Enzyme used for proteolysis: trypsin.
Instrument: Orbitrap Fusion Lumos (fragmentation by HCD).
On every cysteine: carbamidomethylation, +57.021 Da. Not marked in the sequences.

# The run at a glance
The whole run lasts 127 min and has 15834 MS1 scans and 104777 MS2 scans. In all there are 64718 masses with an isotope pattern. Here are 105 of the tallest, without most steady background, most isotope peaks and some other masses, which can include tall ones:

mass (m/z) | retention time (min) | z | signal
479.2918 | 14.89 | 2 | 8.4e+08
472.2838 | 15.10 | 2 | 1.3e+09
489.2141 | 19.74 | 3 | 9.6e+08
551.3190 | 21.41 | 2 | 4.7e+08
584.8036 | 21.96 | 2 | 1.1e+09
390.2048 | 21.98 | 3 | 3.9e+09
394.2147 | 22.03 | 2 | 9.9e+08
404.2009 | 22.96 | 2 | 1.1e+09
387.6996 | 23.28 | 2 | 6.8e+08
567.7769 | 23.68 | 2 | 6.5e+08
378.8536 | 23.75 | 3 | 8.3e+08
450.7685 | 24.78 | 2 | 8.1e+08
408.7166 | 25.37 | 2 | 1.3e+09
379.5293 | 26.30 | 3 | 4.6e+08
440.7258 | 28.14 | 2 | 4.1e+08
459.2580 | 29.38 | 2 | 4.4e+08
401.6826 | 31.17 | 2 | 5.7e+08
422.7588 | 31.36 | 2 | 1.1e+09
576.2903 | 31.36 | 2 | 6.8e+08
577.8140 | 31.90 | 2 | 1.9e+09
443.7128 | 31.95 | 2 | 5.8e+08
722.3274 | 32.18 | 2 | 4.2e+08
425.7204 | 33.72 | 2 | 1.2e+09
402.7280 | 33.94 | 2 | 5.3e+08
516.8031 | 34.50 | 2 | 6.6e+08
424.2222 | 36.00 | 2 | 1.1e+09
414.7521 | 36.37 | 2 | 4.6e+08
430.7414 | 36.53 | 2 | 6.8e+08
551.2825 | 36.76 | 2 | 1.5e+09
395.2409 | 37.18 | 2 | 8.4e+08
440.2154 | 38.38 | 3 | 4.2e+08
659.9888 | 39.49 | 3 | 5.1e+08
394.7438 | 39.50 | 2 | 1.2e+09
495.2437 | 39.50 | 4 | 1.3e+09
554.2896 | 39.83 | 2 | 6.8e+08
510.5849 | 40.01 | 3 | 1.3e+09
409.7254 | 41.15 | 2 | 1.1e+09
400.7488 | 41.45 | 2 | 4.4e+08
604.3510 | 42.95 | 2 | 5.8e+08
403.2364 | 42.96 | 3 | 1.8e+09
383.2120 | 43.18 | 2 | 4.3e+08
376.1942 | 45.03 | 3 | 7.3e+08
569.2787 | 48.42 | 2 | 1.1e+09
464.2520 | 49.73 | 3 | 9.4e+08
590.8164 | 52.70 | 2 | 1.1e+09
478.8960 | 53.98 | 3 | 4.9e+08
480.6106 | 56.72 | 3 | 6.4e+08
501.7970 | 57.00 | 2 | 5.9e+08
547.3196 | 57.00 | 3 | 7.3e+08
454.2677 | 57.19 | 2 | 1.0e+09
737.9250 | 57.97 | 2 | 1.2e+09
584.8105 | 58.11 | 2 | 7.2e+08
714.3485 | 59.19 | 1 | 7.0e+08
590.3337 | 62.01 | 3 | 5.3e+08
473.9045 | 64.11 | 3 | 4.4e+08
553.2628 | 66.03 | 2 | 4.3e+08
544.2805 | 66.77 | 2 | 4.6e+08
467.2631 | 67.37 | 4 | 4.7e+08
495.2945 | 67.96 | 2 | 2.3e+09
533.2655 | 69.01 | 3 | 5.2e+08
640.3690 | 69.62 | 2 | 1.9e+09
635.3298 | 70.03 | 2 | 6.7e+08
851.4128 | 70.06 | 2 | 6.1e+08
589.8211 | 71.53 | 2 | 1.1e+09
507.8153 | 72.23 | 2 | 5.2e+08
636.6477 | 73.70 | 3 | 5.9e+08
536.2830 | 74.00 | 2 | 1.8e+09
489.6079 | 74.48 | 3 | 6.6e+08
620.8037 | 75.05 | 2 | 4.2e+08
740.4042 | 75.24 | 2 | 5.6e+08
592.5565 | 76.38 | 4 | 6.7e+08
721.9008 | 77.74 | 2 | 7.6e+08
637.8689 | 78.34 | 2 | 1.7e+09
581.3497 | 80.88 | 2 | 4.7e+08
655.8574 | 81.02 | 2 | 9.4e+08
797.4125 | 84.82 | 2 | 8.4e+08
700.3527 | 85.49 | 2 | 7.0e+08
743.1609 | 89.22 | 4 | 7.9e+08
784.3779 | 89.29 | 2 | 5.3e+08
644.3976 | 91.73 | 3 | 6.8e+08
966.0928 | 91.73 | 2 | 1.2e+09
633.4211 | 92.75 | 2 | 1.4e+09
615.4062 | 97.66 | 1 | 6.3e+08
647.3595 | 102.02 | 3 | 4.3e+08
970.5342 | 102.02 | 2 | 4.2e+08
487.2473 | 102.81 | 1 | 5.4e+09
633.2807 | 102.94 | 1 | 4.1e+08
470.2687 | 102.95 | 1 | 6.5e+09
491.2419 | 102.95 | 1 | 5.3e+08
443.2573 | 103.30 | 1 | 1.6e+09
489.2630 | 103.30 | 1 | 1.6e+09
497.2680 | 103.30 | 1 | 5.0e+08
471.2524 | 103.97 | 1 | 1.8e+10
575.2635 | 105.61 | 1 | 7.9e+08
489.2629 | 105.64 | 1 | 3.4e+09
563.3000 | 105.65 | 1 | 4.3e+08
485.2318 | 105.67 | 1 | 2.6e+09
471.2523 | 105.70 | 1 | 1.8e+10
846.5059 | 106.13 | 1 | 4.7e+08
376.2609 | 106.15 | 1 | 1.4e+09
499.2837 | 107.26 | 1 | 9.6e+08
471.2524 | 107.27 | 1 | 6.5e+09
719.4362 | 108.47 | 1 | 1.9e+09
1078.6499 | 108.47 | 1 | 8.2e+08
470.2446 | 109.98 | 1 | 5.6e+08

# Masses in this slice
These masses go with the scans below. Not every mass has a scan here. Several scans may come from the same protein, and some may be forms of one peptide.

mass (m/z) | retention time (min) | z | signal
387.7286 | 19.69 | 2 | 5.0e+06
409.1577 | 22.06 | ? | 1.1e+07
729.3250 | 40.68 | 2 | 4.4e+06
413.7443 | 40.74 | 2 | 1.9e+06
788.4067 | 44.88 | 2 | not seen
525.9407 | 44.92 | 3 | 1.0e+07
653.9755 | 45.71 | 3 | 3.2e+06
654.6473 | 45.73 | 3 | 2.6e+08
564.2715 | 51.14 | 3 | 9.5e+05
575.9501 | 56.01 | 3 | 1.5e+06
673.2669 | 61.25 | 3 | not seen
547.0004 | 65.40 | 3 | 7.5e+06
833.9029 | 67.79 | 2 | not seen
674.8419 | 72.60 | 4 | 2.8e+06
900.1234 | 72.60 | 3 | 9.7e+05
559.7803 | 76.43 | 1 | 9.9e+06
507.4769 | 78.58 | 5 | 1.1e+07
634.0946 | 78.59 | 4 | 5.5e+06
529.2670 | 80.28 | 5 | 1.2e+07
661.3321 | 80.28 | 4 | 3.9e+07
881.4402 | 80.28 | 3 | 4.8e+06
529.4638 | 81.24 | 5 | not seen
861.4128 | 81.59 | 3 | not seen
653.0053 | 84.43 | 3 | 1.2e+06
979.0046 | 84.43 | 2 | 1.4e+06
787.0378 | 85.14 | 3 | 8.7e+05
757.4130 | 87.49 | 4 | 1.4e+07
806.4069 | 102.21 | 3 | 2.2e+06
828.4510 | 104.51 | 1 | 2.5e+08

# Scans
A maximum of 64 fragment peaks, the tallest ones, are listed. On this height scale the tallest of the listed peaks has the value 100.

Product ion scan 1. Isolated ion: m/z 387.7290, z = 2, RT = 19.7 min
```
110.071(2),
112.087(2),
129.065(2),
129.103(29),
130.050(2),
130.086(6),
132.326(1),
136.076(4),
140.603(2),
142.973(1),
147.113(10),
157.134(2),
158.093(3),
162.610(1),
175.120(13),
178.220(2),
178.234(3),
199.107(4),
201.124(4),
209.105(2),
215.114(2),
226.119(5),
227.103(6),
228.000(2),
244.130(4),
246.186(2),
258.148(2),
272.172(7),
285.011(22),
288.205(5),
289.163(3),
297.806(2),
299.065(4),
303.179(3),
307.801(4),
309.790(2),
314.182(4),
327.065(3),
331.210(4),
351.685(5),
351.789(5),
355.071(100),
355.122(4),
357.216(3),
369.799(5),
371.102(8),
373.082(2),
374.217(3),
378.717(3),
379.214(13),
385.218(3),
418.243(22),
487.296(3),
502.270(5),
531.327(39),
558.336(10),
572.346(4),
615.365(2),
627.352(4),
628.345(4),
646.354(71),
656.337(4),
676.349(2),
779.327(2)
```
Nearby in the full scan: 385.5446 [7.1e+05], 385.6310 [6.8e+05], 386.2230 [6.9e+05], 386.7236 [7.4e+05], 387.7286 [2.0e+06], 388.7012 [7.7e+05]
Ion assignments:
112.087  immonium R-NH3
158.093  y1-NH3
175.120  y1
215.114  y2-NH3
226.119  b2-H2O
227.103  b2-NH3
244.130  b2
314.182  y3-NH3
331.210  y3
357.216  b3
379.214  parent-NH3++
418.243  y4
531.327  y5
628.345  y6-H2O
646.354  y6
Best candidate: KDISVGR
How sure: 99%
Other candidates: -

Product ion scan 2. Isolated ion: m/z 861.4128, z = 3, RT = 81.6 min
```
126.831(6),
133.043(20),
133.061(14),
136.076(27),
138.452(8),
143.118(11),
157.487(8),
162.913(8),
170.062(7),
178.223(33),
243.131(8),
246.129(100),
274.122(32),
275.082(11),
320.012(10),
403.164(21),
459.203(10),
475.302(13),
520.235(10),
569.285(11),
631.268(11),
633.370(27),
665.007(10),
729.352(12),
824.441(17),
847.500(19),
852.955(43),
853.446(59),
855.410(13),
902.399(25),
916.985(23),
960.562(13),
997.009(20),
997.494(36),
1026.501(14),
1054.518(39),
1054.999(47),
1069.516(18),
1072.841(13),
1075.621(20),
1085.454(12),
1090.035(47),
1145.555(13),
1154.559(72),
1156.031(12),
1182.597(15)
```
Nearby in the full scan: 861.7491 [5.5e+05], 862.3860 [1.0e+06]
Ion assignments:
133.043  a1
246.129  a2
274.122  b2
403.164  b3
459.203  internal QMQA
475.302  y4
633.370  y6
824.441  y15++
847.500  y8
855.410  parent-NH3+++
916.985  y17++
997.009  y18++
1054.518  y19++
1075.621  y10
1090.035  y20++
1145.555  y21-H2O++
1154.559  y21++
Best candidate: CIEADCGQMQAELDLTISAATRK at M+1
How sure: 90%
Other candidates: -

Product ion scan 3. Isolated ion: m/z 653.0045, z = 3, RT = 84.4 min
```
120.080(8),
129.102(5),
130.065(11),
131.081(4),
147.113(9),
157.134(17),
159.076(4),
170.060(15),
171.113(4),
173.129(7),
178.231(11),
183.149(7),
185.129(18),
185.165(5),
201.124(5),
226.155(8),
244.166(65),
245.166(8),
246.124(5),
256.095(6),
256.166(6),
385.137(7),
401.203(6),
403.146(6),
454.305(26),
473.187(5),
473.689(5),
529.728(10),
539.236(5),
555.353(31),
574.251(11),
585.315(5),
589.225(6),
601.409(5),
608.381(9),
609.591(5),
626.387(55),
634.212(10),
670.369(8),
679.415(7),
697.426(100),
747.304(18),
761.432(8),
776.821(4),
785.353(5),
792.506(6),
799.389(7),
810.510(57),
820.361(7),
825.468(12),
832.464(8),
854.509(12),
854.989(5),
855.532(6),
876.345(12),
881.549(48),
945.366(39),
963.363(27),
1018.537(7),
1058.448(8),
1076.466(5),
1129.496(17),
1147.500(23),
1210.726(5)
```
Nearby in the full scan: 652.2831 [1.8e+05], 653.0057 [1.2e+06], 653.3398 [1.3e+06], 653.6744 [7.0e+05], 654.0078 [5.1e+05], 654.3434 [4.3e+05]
Ion assignments:
129.102  y1-H2O
131.081  a2
147.113  y1
157.134  internal AI-CO
159.076  b2
173.129  internal SI-CO
185.129  internal AI
201.124  internal SI
226.155  y2-H2O
244.166  y2
256.095  b3-H2O
256.166  internal ALA
385.137  b4-H2O
401.203  internal AIES
403.146  b4
454.305  y4
555.353  y5
608.381  y6-H2O
626.387  y6
634.212  b6
679.415  y7-H2O
697.426  y7
747.304  b7
792.506  y8-H2O
810.510  y8
876.345  b8
881.549  y9
945.366  b9-H2O
963.363  b9
1058.448  b10-H2O
1076.466  b10
1129.496  b11-H2O
1147.500  b11
1210.726  y12
Best candidate: GTDECAIESIALAATPIPK
How sure: 99%
Other candidates: -
Likely co-fragmented peptide: LIHFSGVALGEACTIVLR (3+, m/z 652.70): y5 601.409, y6 761.432, b8 825.468, y9 1018.537

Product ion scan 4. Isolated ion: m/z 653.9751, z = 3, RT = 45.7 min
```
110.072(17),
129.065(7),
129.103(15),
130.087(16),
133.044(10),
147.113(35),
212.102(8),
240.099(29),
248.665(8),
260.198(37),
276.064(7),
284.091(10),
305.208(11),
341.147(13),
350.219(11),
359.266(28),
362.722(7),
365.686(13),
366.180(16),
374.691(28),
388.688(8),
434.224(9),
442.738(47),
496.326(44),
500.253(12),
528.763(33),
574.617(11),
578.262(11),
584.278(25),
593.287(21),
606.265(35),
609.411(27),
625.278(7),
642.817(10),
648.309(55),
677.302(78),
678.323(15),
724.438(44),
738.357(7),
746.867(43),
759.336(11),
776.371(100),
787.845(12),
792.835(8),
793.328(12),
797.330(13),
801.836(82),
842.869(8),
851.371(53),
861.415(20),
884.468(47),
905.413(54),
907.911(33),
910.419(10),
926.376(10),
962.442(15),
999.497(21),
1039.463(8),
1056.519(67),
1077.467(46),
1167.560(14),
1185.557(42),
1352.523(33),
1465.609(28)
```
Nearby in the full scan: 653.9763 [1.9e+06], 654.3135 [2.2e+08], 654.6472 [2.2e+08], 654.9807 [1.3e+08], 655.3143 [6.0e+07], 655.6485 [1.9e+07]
Ion assignments:
130.087  y1-NH3
147.113  y1
388.688  y8++
606.265  y6
677.302  y7
759.336  y8-NH3
776.371  y8
905.413  y9
Best candidate: N(deam)WFGTAIYTEVAADGESK
How sure: 50%
Other candidates: NWFGTAIYTEVAADGESK at M+1, 15%; none of these, 35%
The extra dalton could be deamidation or an isotope peak.

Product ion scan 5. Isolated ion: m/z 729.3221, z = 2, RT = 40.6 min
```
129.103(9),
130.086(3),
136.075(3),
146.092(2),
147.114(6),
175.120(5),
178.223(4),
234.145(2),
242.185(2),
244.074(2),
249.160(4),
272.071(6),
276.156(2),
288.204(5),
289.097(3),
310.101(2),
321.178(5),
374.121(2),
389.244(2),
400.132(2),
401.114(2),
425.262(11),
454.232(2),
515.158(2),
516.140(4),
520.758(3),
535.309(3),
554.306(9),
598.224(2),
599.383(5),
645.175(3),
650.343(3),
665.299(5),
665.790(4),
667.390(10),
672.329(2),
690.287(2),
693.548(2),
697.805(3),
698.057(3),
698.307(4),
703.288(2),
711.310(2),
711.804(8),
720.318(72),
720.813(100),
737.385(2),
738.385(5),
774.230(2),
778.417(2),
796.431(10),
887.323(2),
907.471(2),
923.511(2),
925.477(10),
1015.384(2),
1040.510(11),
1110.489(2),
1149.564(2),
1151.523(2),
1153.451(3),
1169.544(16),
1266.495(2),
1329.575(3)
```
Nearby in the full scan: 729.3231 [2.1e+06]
Ion assignments:
175.120  y1
272.071  b2-NH3
288.204  y2
289.097  b2
374.121  internal EDE
400.132  b3-H2O
401.114  b3-NH3
425.262  y3
454.232  y7-H2O++
515.158  b4-H2O
516.140  b4-NH3
520.758  y8++
554.306  y4
645.175  b5-NH3
665.299  y10++
667.390  y5
720.318  parent-H2O++
720.813  parent-NH3++
774.230  b6-NH3
778.417  y6-H2O
796.431  y6
907.471  y7-H2O
925.477  y7
1040.510  y8
1151.523  y9-H2O
1169.544  y9
1266.495  b10-NH3
1329.575  y10
Best candidate: QCEDEELEHLR
How sure: 99%
Other candidates: -

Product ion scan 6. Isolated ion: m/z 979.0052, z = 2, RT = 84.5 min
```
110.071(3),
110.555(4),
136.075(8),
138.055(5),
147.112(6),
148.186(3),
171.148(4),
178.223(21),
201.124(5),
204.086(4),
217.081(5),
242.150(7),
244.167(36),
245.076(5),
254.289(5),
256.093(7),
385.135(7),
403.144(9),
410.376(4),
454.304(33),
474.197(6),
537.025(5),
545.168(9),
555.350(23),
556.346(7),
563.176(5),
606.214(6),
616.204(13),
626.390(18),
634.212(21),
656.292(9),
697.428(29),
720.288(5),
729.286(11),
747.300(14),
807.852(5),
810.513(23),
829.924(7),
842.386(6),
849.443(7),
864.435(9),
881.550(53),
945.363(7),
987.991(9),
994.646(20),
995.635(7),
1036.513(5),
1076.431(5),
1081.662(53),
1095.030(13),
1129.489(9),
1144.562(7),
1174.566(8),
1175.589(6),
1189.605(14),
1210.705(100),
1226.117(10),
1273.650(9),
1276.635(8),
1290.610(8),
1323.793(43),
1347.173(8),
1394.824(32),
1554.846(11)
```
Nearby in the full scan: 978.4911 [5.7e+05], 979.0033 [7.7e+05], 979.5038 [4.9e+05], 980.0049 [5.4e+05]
The same neutral mass as scan 3, in a different charge state and at about the same time. Recurring here: that scan's y2, y4, y5, y6, y7, y8, y9 and y12.
Ion assignments:
147.112  y1
201.124  internal SI
217.081  internal TD
244.167  y2
245.076  internal DE
256.093  b3-H2O
385.135  b4-H2O
403.144  b4
454.304  y4
545.168  b5-H2O
555.350  y5
563.176  b5
616.204  b6-H2O
626.390  y6
634.212  b6
697.428  y7
729.286  b7-H2O
747.300  b7
810.513  y8
881.550  y9
945.363  b9-H2O
994.646  y10
1081.662  y11
1129.489  b11-H2O
1210.705  y12
1323.793  y13
1394.824  y14
1554.846  y15
Best candidate: GTDECAIESIALAATPIPK
How sure: 99%
Other candidates: -

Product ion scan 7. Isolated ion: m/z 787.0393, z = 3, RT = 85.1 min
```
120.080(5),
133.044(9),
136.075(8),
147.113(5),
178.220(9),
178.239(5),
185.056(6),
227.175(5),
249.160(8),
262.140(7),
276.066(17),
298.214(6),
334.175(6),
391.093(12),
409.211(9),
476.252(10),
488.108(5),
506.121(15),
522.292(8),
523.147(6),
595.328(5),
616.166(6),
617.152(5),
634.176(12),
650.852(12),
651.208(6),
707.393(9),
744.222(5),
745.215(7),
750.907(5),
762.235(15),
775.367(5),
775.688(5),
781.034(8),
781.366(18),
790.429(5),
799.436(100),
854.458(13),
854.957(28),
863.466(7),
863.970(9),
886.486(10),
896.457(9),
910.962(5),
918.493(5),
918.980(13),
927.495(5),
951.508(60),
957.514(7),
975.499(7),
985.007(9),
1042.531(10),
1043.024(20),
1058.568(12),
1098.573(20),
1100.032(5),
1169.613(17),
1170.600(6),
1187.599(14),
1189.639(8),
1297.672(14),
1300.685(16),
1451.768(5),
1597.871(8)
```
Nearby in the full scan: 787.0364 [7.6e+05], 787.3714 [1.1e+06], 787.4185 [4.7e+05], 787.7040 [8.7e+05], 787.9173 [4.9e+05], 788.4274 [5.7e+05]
Ion assignments:
120.080  immonium F
133.044  a1
147.113  y1
227.175  internal IL
262.140  y2
276.066  b2
391.093  b3
409.211  y3
488.108  b4-H2O
506.121  b4
522.292  y4
616.166  b5-H2O
617.152  b5-NH3
634.176  b5
650.852  y11++
707.393  y12++
744.222  b6-H2O
745.215  b6-NH3
750.907  y13++
762.235  b6
781.034  parent-H2O+++
781.366  parent-NH3+++
790.429  y14-H2O++
799.436  y14++
854.458  y15-H2O++
854.957  y15-NH3++
863.466  y15++
863.970  y15++ isotope
886.486  y7
918.493  y16-H2O++
918.980  y16-NH3++
927.495  y16++
957.514  y8
985.007  y17++
1042.531  y18++
1043.024  y18++ isotope
1058.568  y9
1100.032  y19++
1169.613  y10-H2O
1170.600  y10-NH3
1187.599  y10
1300.685  y11
1597.871  y14
Best candidate: CDDDQQPSILETAHQVLFDK
How sure: 99%
Other candidates: -

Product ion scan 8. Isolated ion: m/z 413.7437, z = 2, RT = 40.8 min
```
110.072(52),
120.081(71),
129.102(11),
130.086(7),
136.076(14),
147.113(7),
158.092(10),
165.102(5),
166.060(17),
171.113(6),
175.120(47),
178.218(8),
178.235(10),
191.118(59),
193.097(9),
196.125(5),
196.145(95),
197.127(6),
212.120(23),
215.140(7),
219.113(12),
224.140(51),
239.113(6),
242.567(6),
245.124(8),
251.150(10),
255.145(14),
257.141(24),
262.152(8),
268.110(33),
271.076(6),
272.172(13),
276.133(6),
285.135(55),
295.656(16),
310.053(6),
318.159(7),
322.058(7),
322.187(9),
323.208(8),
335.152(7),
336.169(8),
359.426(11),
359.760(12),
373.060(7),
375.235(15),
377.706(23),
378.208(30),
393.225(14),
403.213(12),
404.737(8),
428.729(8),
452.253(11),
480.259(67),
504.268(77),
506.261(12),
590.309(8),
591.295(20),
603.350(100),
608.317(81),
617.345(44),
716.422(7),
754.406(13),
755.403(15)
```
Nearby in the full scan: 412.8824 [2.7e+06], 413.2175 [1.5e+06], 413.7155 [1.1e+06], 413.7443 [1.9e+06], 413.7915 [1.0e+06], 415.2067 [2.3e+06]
Ion assignments:
158.092  y1-NH3
175.120  y1
323.208  b3
375.235  y3
404.737  parent-H2O++
452.253  b4
504.268  y4
Best candidate: PPKETVR
How sure: 45%
Other candidates: KPPETVR, 15%; none of these, 40%
The evidence is split between these peptides.

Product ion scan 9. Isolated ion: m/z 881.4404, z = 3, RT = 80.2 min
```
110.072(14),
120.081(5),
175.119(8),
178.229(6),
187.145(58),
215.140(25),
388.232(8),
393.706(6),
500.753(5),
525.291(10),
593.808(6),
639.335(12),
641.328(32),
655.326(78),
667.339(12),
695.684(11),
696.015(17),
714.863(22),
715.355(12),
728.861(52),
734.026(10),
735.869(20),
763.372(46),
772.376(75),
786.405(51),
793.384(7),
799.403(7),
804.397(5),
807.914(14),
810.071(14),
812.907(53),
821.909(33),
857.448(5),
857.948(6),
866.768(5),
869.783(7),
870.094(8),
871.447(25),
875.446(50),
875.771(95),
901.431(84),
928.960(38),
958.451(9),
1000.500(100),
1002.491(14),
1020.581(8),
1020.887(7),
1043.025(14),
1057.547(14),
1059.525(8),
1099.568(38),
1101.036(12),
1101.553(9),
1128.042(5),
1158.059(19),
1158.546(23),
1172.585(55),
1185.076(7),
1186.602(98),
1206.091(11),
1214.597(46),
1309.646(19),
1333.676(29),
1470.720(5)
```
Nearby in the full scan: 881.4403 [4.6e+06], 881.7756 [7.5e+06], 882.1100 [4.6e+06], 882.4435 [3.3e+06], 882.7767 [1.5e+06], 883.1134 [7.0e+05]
Ion assignments:
110.072  immonium H
120.081  immonium F
175.119  y1
187.145  a2
215.140  b2
388.232  y3
393.706  y6++
500.753  y8++
525.291  y4
593.808  y10++
639.335  y5
655.326  b11++
667.339  y11++
728.861  b12++
735.869  y12++
763.372  b13-H2O++
772.376  b13++
786.405  y6
793.384  y13++
812.907  b14-H2O++
821.909  b14++
871.447  b15++
875.446  parent-H2O+++
875.771  parent-NH3+++
901.431  y7
928.960  b16++
1000.500  y8
1002.491  b17++
1043.025  y17++
1057.547  b9
1059.525  b18++
1099.568  y9
1128.042  b19++
1158.059  y19++
1172.585  b10
1185.076  b20++
1186.602  y10
1206.091  y20-NH3++
1214.597  y20++
1309.646  b11
1333.676  y11
1470.720  y12
Best candidate: TILDDLRTEDHFSVVDFNHNVR
How sure: 99%
Other candidates: -

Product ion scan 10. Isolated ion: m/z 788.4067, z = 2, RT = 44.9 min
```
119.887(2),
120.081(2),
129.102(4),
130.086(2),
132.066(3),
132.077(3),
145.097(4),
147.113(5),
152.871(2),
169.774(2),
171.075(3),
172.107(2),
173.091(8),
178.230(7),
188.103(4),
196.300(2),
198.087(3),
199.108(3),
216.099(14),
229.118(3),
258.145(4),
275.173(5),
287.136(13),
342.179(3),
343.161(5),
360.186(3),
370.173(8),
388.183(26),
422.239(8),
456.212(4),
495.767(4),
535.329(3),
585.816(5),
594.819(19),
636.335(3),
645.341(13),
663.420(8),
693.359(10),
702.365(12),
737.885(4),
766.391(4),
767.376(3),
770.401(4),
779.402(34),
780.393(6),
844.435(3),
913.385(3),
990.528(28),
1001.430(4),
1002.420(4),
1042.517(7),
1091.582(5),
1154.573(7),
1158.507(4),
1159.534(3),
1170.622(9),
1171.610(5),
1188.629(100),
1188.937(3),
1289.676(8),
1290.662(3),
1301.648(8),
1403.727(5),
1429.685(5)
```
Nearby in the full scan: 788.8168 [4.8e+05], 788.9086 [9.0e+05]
Ion assignments:
120.081  immonium F
129.102  y1-H2O
130.086  y1-NH3
145.097  a2
147.113  y1
173.091  b2
188.103  internal NT-CO
198.087  internal NT-H2O
199.108  internal TP
216.099  internal NT
258.145  y2-NH3
275.173  y2
287.136  b3
360.186  a4
370.173  b4-H2O
388.183  b4
422.239  y3
456.212  internal PDDK
495.767  y8++
535.329  y4
585.816  y10-H2O++
594.819  y10++
636.335  y11-H2O++
645.341  y11++
663.420  y5
693.359  y12-H2O++
702.365  y12++
737.885  y13++
779.402  parent-H2O++
913.385  b9
990.528  y8
1091.582  y9
1154.573  b11
1170.622  y10-H2O
1171.610  y10-NH3
1188.629  y10
1289.676  y11
1301.648  b12
1403.727  y12
1429.685  b13
Best candidate: TANTPTPDDKLFQK
How sure: 99%
Other candidates: -

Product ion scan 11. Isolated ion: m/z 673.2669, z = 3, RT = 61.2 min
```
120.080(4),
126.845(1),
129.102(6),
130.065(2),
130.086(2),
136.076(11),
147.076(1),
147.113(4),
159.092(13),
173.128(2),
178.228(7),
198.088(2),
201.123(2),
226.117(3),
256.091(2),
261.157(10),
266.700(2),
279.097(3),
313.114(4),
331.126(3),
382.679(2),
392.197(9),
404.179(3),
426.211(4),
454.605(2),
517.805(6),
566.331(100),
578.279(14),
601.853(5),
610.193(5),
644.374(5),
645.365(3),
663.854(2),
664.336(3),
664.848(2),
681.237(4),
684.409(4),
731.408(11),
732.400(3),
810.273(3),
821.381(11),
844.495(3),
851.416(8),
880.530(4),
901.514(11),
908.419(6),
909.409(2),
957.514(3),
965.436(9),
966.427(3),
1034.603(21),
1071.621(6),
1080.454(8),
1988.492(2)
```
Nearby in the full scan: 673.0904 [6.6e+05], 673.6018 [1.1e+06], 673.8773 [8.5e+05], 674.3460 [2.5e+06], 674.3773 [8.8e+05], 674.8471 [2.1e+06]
Ion assignments:
129.102  y1-H2O
130.086  y1-NH3
136.076  immonium Y
147.113  y1
159.092  immonium W
261.157  y2
279.097  b2
382.679  y5++
392.197  y3
578.279  y4
610.193  b5
681.237  b6
810.273  b7
821.381  y6
908.419  y7
965.436  y8
1080.454  y9
Best candidate: YDGNCAEQDGSGWWMNK
How sure: 99%
Other candidates: -

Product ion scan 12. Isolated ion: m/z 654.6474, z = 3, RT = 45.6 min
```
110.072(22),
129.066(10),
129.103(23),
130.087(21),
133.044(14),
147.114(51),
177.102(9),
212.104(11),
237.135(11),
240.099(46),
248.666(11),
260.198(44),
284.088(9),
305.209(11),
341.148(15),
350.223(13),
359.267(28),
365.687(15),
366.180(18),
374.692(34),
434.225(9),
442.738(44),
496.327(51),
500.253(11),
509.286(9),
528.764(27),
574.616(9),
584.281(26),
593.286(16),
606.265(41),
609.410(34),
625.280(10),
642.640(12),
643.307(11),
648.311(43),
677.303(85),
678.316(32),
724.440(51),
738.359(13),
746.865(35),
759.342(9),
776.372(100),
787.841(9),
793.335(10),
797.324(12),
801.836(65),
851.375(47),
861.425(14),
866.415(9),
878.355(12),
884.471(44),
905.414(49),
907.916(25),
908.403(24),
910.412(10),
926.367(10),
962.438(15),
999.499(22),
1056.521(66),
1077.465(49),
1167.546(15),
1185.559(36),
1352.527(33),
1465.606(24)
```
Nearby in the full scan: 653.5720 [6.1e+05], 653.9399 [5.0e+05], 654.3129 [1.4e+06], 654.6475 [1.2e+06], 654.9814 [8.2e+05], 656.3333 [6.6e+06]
Ion assignments:
129.103  y1-H2O
130.087  y1-NH3
147.114  y1
606.265  b5
677.303  b6
759.342  y8-NH3
776.372  y8
905.414  y9
Best candidate: NWFGTAIYTEVAADGESK at M+3
How sure: 80%
Other candidates: none of these, 20%

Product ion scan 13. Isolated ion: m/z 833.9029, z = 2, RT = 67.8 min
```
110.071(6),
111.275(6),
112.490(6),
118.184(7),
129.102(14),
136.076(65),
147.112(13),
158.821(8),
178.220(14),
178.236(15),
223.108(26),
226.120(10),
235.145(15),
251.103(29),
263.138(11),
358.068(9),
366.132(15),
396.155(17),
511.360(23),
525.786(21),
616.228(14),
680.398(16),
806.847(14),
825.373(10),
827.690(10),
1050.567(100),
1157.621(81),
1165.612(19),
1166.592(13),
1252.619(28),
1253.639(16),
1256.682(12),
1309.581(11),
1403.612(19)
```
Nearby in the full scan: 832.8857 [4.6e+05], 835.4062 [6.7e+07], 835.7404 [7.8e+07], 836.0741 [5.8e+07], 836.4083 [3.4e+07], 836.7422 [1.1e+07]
Ion assignments:
129.102  y1-H2O
136.076  immonium Y
147.112  y1
223.108  a2
251.103  b2
366.132  internal YSD
396.155  b3-H2O
525.786  y9++
616.228  b5
680.398  y6
1050.567  y9
1165.612  y10
1252.619  y11
Best candidate: YSYSDPCIIVSYAK at M+1
How sure: 90%
Other candidates: -

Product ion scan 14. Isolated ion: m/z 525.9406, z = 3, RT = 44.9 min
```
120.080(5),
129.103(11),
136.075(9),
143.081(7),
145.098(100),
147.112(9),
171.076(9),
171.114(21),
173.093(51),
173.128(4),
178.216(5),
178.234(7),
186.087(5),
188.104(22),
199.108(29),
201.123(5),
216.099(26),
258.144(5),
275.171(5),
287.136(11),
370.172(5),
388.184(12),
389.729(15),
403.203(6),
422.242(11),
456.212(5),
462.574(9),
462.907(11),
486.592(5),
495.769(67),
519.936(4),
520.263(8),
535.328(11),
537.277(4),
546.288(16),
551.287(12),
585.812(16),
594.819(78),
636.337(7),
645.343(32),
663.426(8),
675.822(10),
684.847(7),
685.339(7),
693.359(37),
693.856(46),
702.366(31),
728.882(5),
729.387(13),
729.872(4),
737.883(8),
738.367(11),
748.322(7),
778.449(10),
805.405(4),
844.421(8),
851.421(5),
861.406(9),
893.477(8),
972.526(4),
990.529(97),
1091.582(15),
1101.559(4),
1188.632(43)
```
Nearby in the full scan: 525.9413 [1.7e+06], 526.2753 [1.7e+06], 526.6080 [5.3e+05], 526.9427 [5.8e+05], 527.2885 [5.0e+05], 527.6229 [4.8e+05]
Same neutral mass as scan 10, at another charge and at about the same time. Recurring here: scan 10's y8, y8++, y9, y10, y10++, y11++, y12++ and y13++.
Ion assignments:
120.080  immonium F
129.103  y1-H2O
145.098  a2
147.112  y1
171.114  internal TP-CO
173.093  b2
186.087  internal AN
188.104  internal NT-CO
199.108  internal TP
216.099  internal NT
258.144  y2-NH3
275.171  y2
287.136  b3
370.172  b4-H2O
388.184  b4
389.729  y6++
422.242  y3
456.212  internal PDDK
495.769  y8++
519.936  parent-H2O+++
520.263  parent-NH3+++
535.328  y4
546.288  y9++
585.812  y10-H2O++
594.819  y10++
636.337  y11-H2O++
645.343  y11++
663.426  y5
693.359  y12-H2O++
693.856  y12-NH3++
702.366  y12++
728.882  y13-H2O++
737.883  y13++
778.449  y6
893.477  y7
972.526  y8-H2O
990.529  y8
1091.582  y9
1188.632  y10
Best candidate: TANTPTPDDKLFQK
How sure: 99%
Other candidates: -

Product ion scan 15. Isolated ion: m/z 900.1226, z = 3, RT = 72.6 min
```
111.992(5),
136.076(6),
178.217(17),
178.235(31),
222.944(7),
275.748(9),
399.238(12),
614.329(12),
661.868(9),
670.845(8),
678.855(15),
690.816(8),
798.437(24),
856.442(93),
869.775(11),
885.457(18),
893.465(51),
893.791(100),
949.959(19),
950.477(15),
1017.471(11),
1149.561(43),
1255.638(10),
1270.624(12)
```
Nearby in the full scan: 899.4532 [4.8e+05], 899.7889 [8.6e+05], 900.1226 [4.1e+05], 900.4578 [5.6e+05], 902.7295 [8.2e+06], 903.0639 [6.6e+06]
Ion assignments:
399.238  b3
614.329  y10++
670.845  b11++
678.855  y11++
798.437  y7
856.442  y21+++
893.465  parent-H2O+++
893.791  parent-NH3+++
949.959  b15++
1149.561  y19++
Best candidate: EIRPNSTVQWEELCRPWVSGPR at M+2
How sure: 60%
Other candidates: none of these, 40%

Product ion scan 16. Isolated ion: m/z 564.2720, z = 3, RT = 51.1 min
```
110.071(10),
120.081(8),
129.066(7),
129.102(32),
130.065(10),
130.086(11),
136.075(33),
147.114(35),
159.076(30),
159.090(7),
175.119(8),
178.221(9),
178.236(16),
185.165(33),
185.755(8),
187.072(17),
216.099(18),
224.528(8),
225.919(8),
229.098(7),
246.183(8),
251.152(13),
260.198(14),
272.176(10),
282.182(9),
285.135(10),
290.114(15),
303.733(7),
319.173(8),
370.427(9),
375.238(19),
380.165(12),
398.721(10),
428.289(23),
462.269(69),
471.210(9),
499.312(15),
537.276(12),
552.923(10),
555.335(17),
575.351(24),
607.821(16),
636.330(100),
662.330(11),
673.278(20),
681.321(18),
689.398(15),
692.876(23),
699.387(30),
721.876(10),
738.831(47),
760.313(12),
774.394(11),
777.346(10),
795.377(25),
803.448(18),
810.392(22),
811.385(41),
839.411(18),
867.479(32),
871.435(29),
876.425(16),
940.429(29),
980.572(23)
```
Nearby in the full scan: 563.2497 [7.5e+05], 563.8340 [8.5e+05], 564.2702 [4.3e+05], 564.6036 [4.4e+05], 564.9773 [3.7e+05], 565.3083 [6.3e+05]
Ion assignments:
110.071  immonium H
120.081  immonium F
159.090  immonium W
175.119  y1
285.135  b2
375.238  y3
462.269  y4
471.210  b3
575.351  y5
673.278  b5
689.398  y6
760.313  b6
803.448  y7
Best candidate: HFWSDSQNNLSVTR
How sure: 99%
Other candidates: -

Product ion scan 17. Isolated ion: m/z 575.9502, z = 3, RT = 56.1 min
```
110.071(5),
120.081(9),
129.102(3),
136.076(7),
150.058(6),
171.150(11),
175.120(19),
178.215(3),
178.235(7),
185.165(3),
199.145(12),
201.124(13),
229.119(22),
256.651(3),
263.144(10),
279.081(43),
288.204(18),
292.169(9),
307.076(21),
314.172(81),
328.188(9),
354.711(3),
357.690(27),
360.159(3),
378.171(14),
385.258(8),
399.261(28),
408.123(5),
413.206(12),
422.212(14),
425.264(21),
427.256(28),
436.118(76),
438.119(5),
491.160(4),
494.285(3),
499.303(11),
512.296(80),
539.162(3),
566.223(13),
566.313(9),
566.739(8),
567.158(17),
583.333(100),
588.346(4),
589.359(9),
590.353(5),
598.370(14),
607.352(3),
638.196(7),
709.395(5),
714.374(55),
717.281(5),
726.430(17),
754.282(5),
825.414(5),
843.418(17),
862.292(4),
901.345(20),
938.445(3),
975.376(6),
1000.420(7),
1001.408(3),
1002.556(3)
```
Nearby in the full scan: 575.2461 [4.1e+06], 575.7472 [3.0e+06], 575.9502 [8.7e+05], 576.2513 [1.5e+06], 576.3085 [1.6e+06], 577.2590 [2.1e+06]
Ion assignments:
110.071  immonium H
120.081  immonium F
175.120  y1
288.204  y2
385.258  y3
499.303  y4
598.370  y5
709.395  y6-NH3
726.430  y6
754.282  b7
901.345  b8
1000.420  b9
Best candidate: GQNHSDDFVQVNPLR
How sure: 90%
Other candidates: -

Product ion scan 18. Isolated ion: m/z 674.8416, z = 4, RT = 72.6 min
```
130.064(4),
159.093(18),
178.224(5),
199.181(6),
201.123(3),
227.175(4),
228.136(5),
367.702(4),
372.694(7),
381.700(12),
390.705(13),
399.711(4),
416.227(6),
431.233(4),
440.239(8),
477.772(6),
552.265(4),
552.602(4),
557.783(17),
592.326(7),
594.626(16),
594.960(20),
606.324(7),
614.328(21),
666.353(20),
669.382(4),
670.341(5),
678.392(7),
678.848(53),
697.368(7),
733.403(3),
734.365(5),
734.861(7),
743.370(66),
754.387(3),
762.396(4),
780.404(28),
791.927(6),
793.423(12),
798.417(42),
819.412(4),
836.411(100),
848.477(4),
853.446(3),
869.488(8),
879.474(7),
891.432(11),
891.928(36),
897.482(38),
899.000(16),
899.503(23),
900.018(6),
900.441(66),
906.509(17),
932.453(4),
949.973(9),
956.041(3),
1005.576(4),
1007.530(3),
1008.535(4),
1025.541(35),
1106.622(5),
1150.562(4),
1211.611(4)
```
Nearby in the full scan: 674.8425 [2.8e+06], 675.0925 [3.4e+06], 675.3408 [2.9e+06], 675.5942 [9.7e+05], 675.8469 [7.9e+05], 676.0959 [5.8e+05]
Ion assignments:
159.093  immonium W
201.123  internal TV
228.136  internal VQ
390.705  b7-H2O++
399.711  b7++
416.227  y4
440.239  b8-H2O++
477.772  y8++
557.783  y9++
592.326  b5-H2O
614.328  y10++
670.341  parent-H2O++++
678.848  y11++
697.368  b6
734.365  y18+++
734.861  y12-NH3++
743.370  y12++
780.404  b7-H2O
798.417  b7
836.411  y13++
869.488  a8
879.474  b8-H2O
891.432  y14-H2O++
891.928  y14-NH3++
897.482  b8
900.441  y14++
949.973  b15++
1007.530  b9-H2O
1008.535  b9-H2O isotope
1025.541  b9
1211.611  b10
Best candidate: EIRPNSTVQWEELCRPWVSGPR
How sure: 99%
Other candidates: -

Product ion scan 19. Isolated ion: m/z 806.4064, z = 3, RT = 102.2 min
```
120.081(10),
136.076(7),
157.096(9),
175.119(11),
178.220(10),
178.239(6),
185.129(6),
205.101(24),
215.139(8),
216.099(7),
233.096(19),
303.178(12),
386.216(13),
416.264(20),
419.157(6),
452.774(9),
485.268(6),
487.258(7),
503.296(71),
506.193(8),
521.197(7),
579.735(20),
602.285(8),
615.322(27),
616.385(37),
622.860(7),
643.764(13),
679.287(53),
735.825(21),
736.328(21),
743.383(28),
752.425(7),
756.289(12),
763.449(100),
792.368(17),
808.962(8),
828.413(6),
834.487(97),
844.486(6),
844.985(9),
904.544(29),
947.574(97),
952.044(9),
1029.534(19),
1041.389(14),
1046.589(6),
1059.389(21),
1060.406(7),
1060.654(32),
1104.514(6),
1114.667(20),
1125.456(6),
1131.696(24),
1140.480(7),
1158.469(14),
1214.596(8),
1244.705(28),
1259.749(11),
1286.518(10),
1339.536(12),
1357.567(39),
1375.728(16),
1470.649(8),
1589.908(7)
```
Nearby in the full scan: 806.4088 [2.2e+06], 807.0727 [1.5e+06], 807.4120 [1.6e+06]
Ion assignments:
120.081  immonium F
136.076  immonium Y
175.119  y1
185.129  internal AI
205.101  a2
233.096  b2
303.178  y2
416.264  y3
419.157  b4
503.296  y4
506.193  b5
616.385  y5
756.289  b7
763.449  y6
834.487  y7
947.574  y8
1041.389  b10-H2O
1059.389  b10
1060.654  y9
1114.667  y10-NH3
1131.696  y10
1158.469  b11
1259.749  y11
1286.518  b12
1339.536  b13-H2O
1357.567  b13
1470.649  b14
Best candidate: TMADSSYSSEVQAILAFLSLQR
How sure: 99%
Other candidates: -

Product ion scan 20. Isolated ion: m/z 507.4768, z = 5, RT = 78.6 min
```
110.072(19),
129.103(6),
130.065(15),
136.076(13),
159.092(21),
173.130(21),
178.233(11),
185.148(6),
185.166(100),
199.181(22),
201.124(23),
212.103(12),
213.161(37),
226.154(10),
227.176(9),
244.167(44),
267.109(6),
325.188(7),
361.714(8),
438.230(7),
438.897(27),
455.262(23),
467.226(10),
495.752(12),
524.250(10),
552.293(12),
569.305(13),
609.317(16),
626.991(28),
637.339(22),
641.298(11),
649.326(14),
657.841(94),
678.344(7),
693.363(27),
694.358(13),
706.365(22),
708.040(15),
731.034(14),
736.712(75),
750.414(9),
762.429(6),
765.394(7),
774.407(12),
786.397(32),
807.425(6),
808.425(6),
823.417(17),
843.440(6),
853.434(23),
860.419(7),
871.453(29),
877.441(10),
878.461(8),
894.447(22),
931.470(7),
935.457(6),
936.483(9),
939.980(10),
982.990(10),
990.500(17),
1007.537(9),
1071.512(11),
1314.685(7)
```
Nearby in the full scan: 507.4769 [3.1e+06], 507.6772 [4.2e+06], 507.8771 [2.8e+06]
Ion assignments:
110.072  immonium H
129.103  y1-H2O
159.092  immonium W
173.130  internal LS-CO
185.166  a2
199.181  internal LL-CO
201.124  internal LS
212.103  internal PN
213.161  b2
226.154  y2-H2O
227.176  internal LL
244.167  y2
267.109  internal EH
325.188  internal PNL
438.897  y11+++
455.262  y4
467.226  internal SLEH
495.752  y8++
552.293  y9++
569.305  y5
609.317  y10++
626.991  y16+++
649.326  y11-NH3++
657.841  y11++
693.363  y12++
706.365  y6
736.712  y19+++
774.407  y20+++
786.397  y13++
853.434  y7
871.453  y15++
931.470  y16-NH3++
939.980  y16++
990.500  y8
1314.685  y11
Best candidate: VLLSLEHGLWAPNLHFHNPNPK
How sure: 99%
Other candidates: -

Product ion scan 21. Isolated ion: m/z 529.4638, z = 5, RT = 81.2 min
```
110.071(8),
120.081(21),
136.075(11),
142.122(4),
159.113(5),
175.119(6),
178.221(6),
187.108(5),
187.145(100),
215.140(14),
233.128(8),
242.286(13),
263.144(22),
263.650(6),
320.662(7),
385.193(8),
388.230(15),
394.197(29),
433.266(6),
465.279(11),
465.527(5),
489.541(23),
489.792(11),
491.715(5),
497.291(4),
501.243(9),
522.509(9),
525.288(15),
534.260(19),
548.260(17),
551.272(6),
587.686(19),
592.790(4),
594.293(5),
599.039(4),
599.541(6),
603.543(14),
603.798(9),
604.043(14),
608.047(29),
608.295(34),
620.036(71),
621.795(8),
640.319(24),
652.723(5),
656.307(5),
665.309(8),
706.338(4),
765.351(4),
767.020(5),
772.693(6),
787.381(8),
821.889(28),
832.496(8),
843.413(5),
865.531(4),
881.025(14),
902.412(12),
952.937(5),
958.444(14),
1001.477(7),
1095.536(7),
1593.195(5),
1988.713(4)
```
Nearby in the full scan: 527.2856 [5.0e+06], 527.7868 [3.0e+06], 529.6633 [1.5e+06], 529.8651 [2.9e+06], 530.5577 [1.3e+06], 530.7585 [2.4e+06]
Relative to scan 9, this peptide measures about 0.98 Da heavier. Shared peaks include scan 9's b2, y1, y3 and y4. Moved by the same mass, divided by the ion's charge: that scan's y5 to 640.319, y6 to 787.381, y6++ to 394.197, y7 to 902.412, y8 to 1001.477.
Ion assignments:
110.071  immonium H
120.081  immonium F
175.119  y1
187.145  a2
215.140  b2
263.144  y4++
320.662  y5++
388.230  y3
394.197  y6++
501.243  y8++
525.288  y4
594.293  y10++
640.319  y5
772.693  y19+++
787.381  y6
902.412  y7
1001.477  y8
Best candidate: TILDDLRTEDHFSVVDFN(deam)HNVR
How sure: 90%
Other candidates: -

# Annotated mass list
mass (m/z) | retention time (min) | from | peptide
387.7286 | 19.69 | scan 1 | KDISVGR
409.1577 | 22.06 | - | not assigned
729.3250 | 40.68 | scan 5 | QCEDEELEHLR
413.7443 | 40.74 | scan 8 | PPKETVR (only a guess)
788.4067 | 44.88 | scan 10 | TANTPTPDDKLFQK
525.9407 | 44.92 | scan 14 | TANTPTPDDKLFQK
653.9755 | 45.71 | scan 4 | N(deam)WFGTAIYTEVAADGESK (only a guess)
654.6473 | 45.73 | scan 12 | NWFGTAIYTEVAADGESK at M+3 (uncertain)
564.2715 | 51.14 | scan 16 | HFWSDSQNNLSVTR
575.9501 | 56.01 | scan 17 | GQNHSDDFVQVNPLR
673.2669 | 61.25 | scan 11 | YDGNCAEQDGSGWWMNK
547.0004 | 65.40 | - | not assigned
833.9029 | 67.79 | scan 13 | YSYSDPCIIVSYAK at M+1
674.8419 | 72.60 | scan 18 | EIRPNSTVQWEELCRPWVSGPR
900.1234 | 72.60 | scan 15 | EIRPNSTVQWEELCRPWVSGPR at M+2 (uncertain)
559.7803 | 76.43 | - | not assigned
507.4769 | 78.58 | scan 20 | VLLSLEHGLWAPNLHFHNPNPK
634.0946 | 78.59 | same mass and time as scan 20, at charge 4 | VLLSLEHGLWAPNLHFHNPNPK
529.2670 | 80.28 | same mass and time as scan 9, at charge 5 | TILDDLRTEDHFSVVDFNHNVR
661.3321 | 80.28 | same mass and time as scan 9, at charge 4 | TILDDLRTEDHFSVVDFNHNVR
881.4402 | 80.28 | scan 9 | TILDDLRTEDHFSVVDFNHNVR
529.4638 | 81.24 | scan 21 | TILDDLRTEDHFSVVDFN(deam)HNVR
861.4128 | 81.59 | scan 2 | CIEADCGQMQAELDLTISAATRK at M+1
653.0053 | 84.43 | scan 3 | GTDECAIESIALAATPIPK
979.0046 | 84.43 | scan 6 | GTDECAIESIALAATPIPK
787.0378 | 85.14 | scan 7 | CDDDQQPSILETAHQVLFDK
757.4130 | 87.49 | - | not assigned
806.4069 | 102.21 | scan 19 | TMADSSYSSEVQAILAFLSLQR
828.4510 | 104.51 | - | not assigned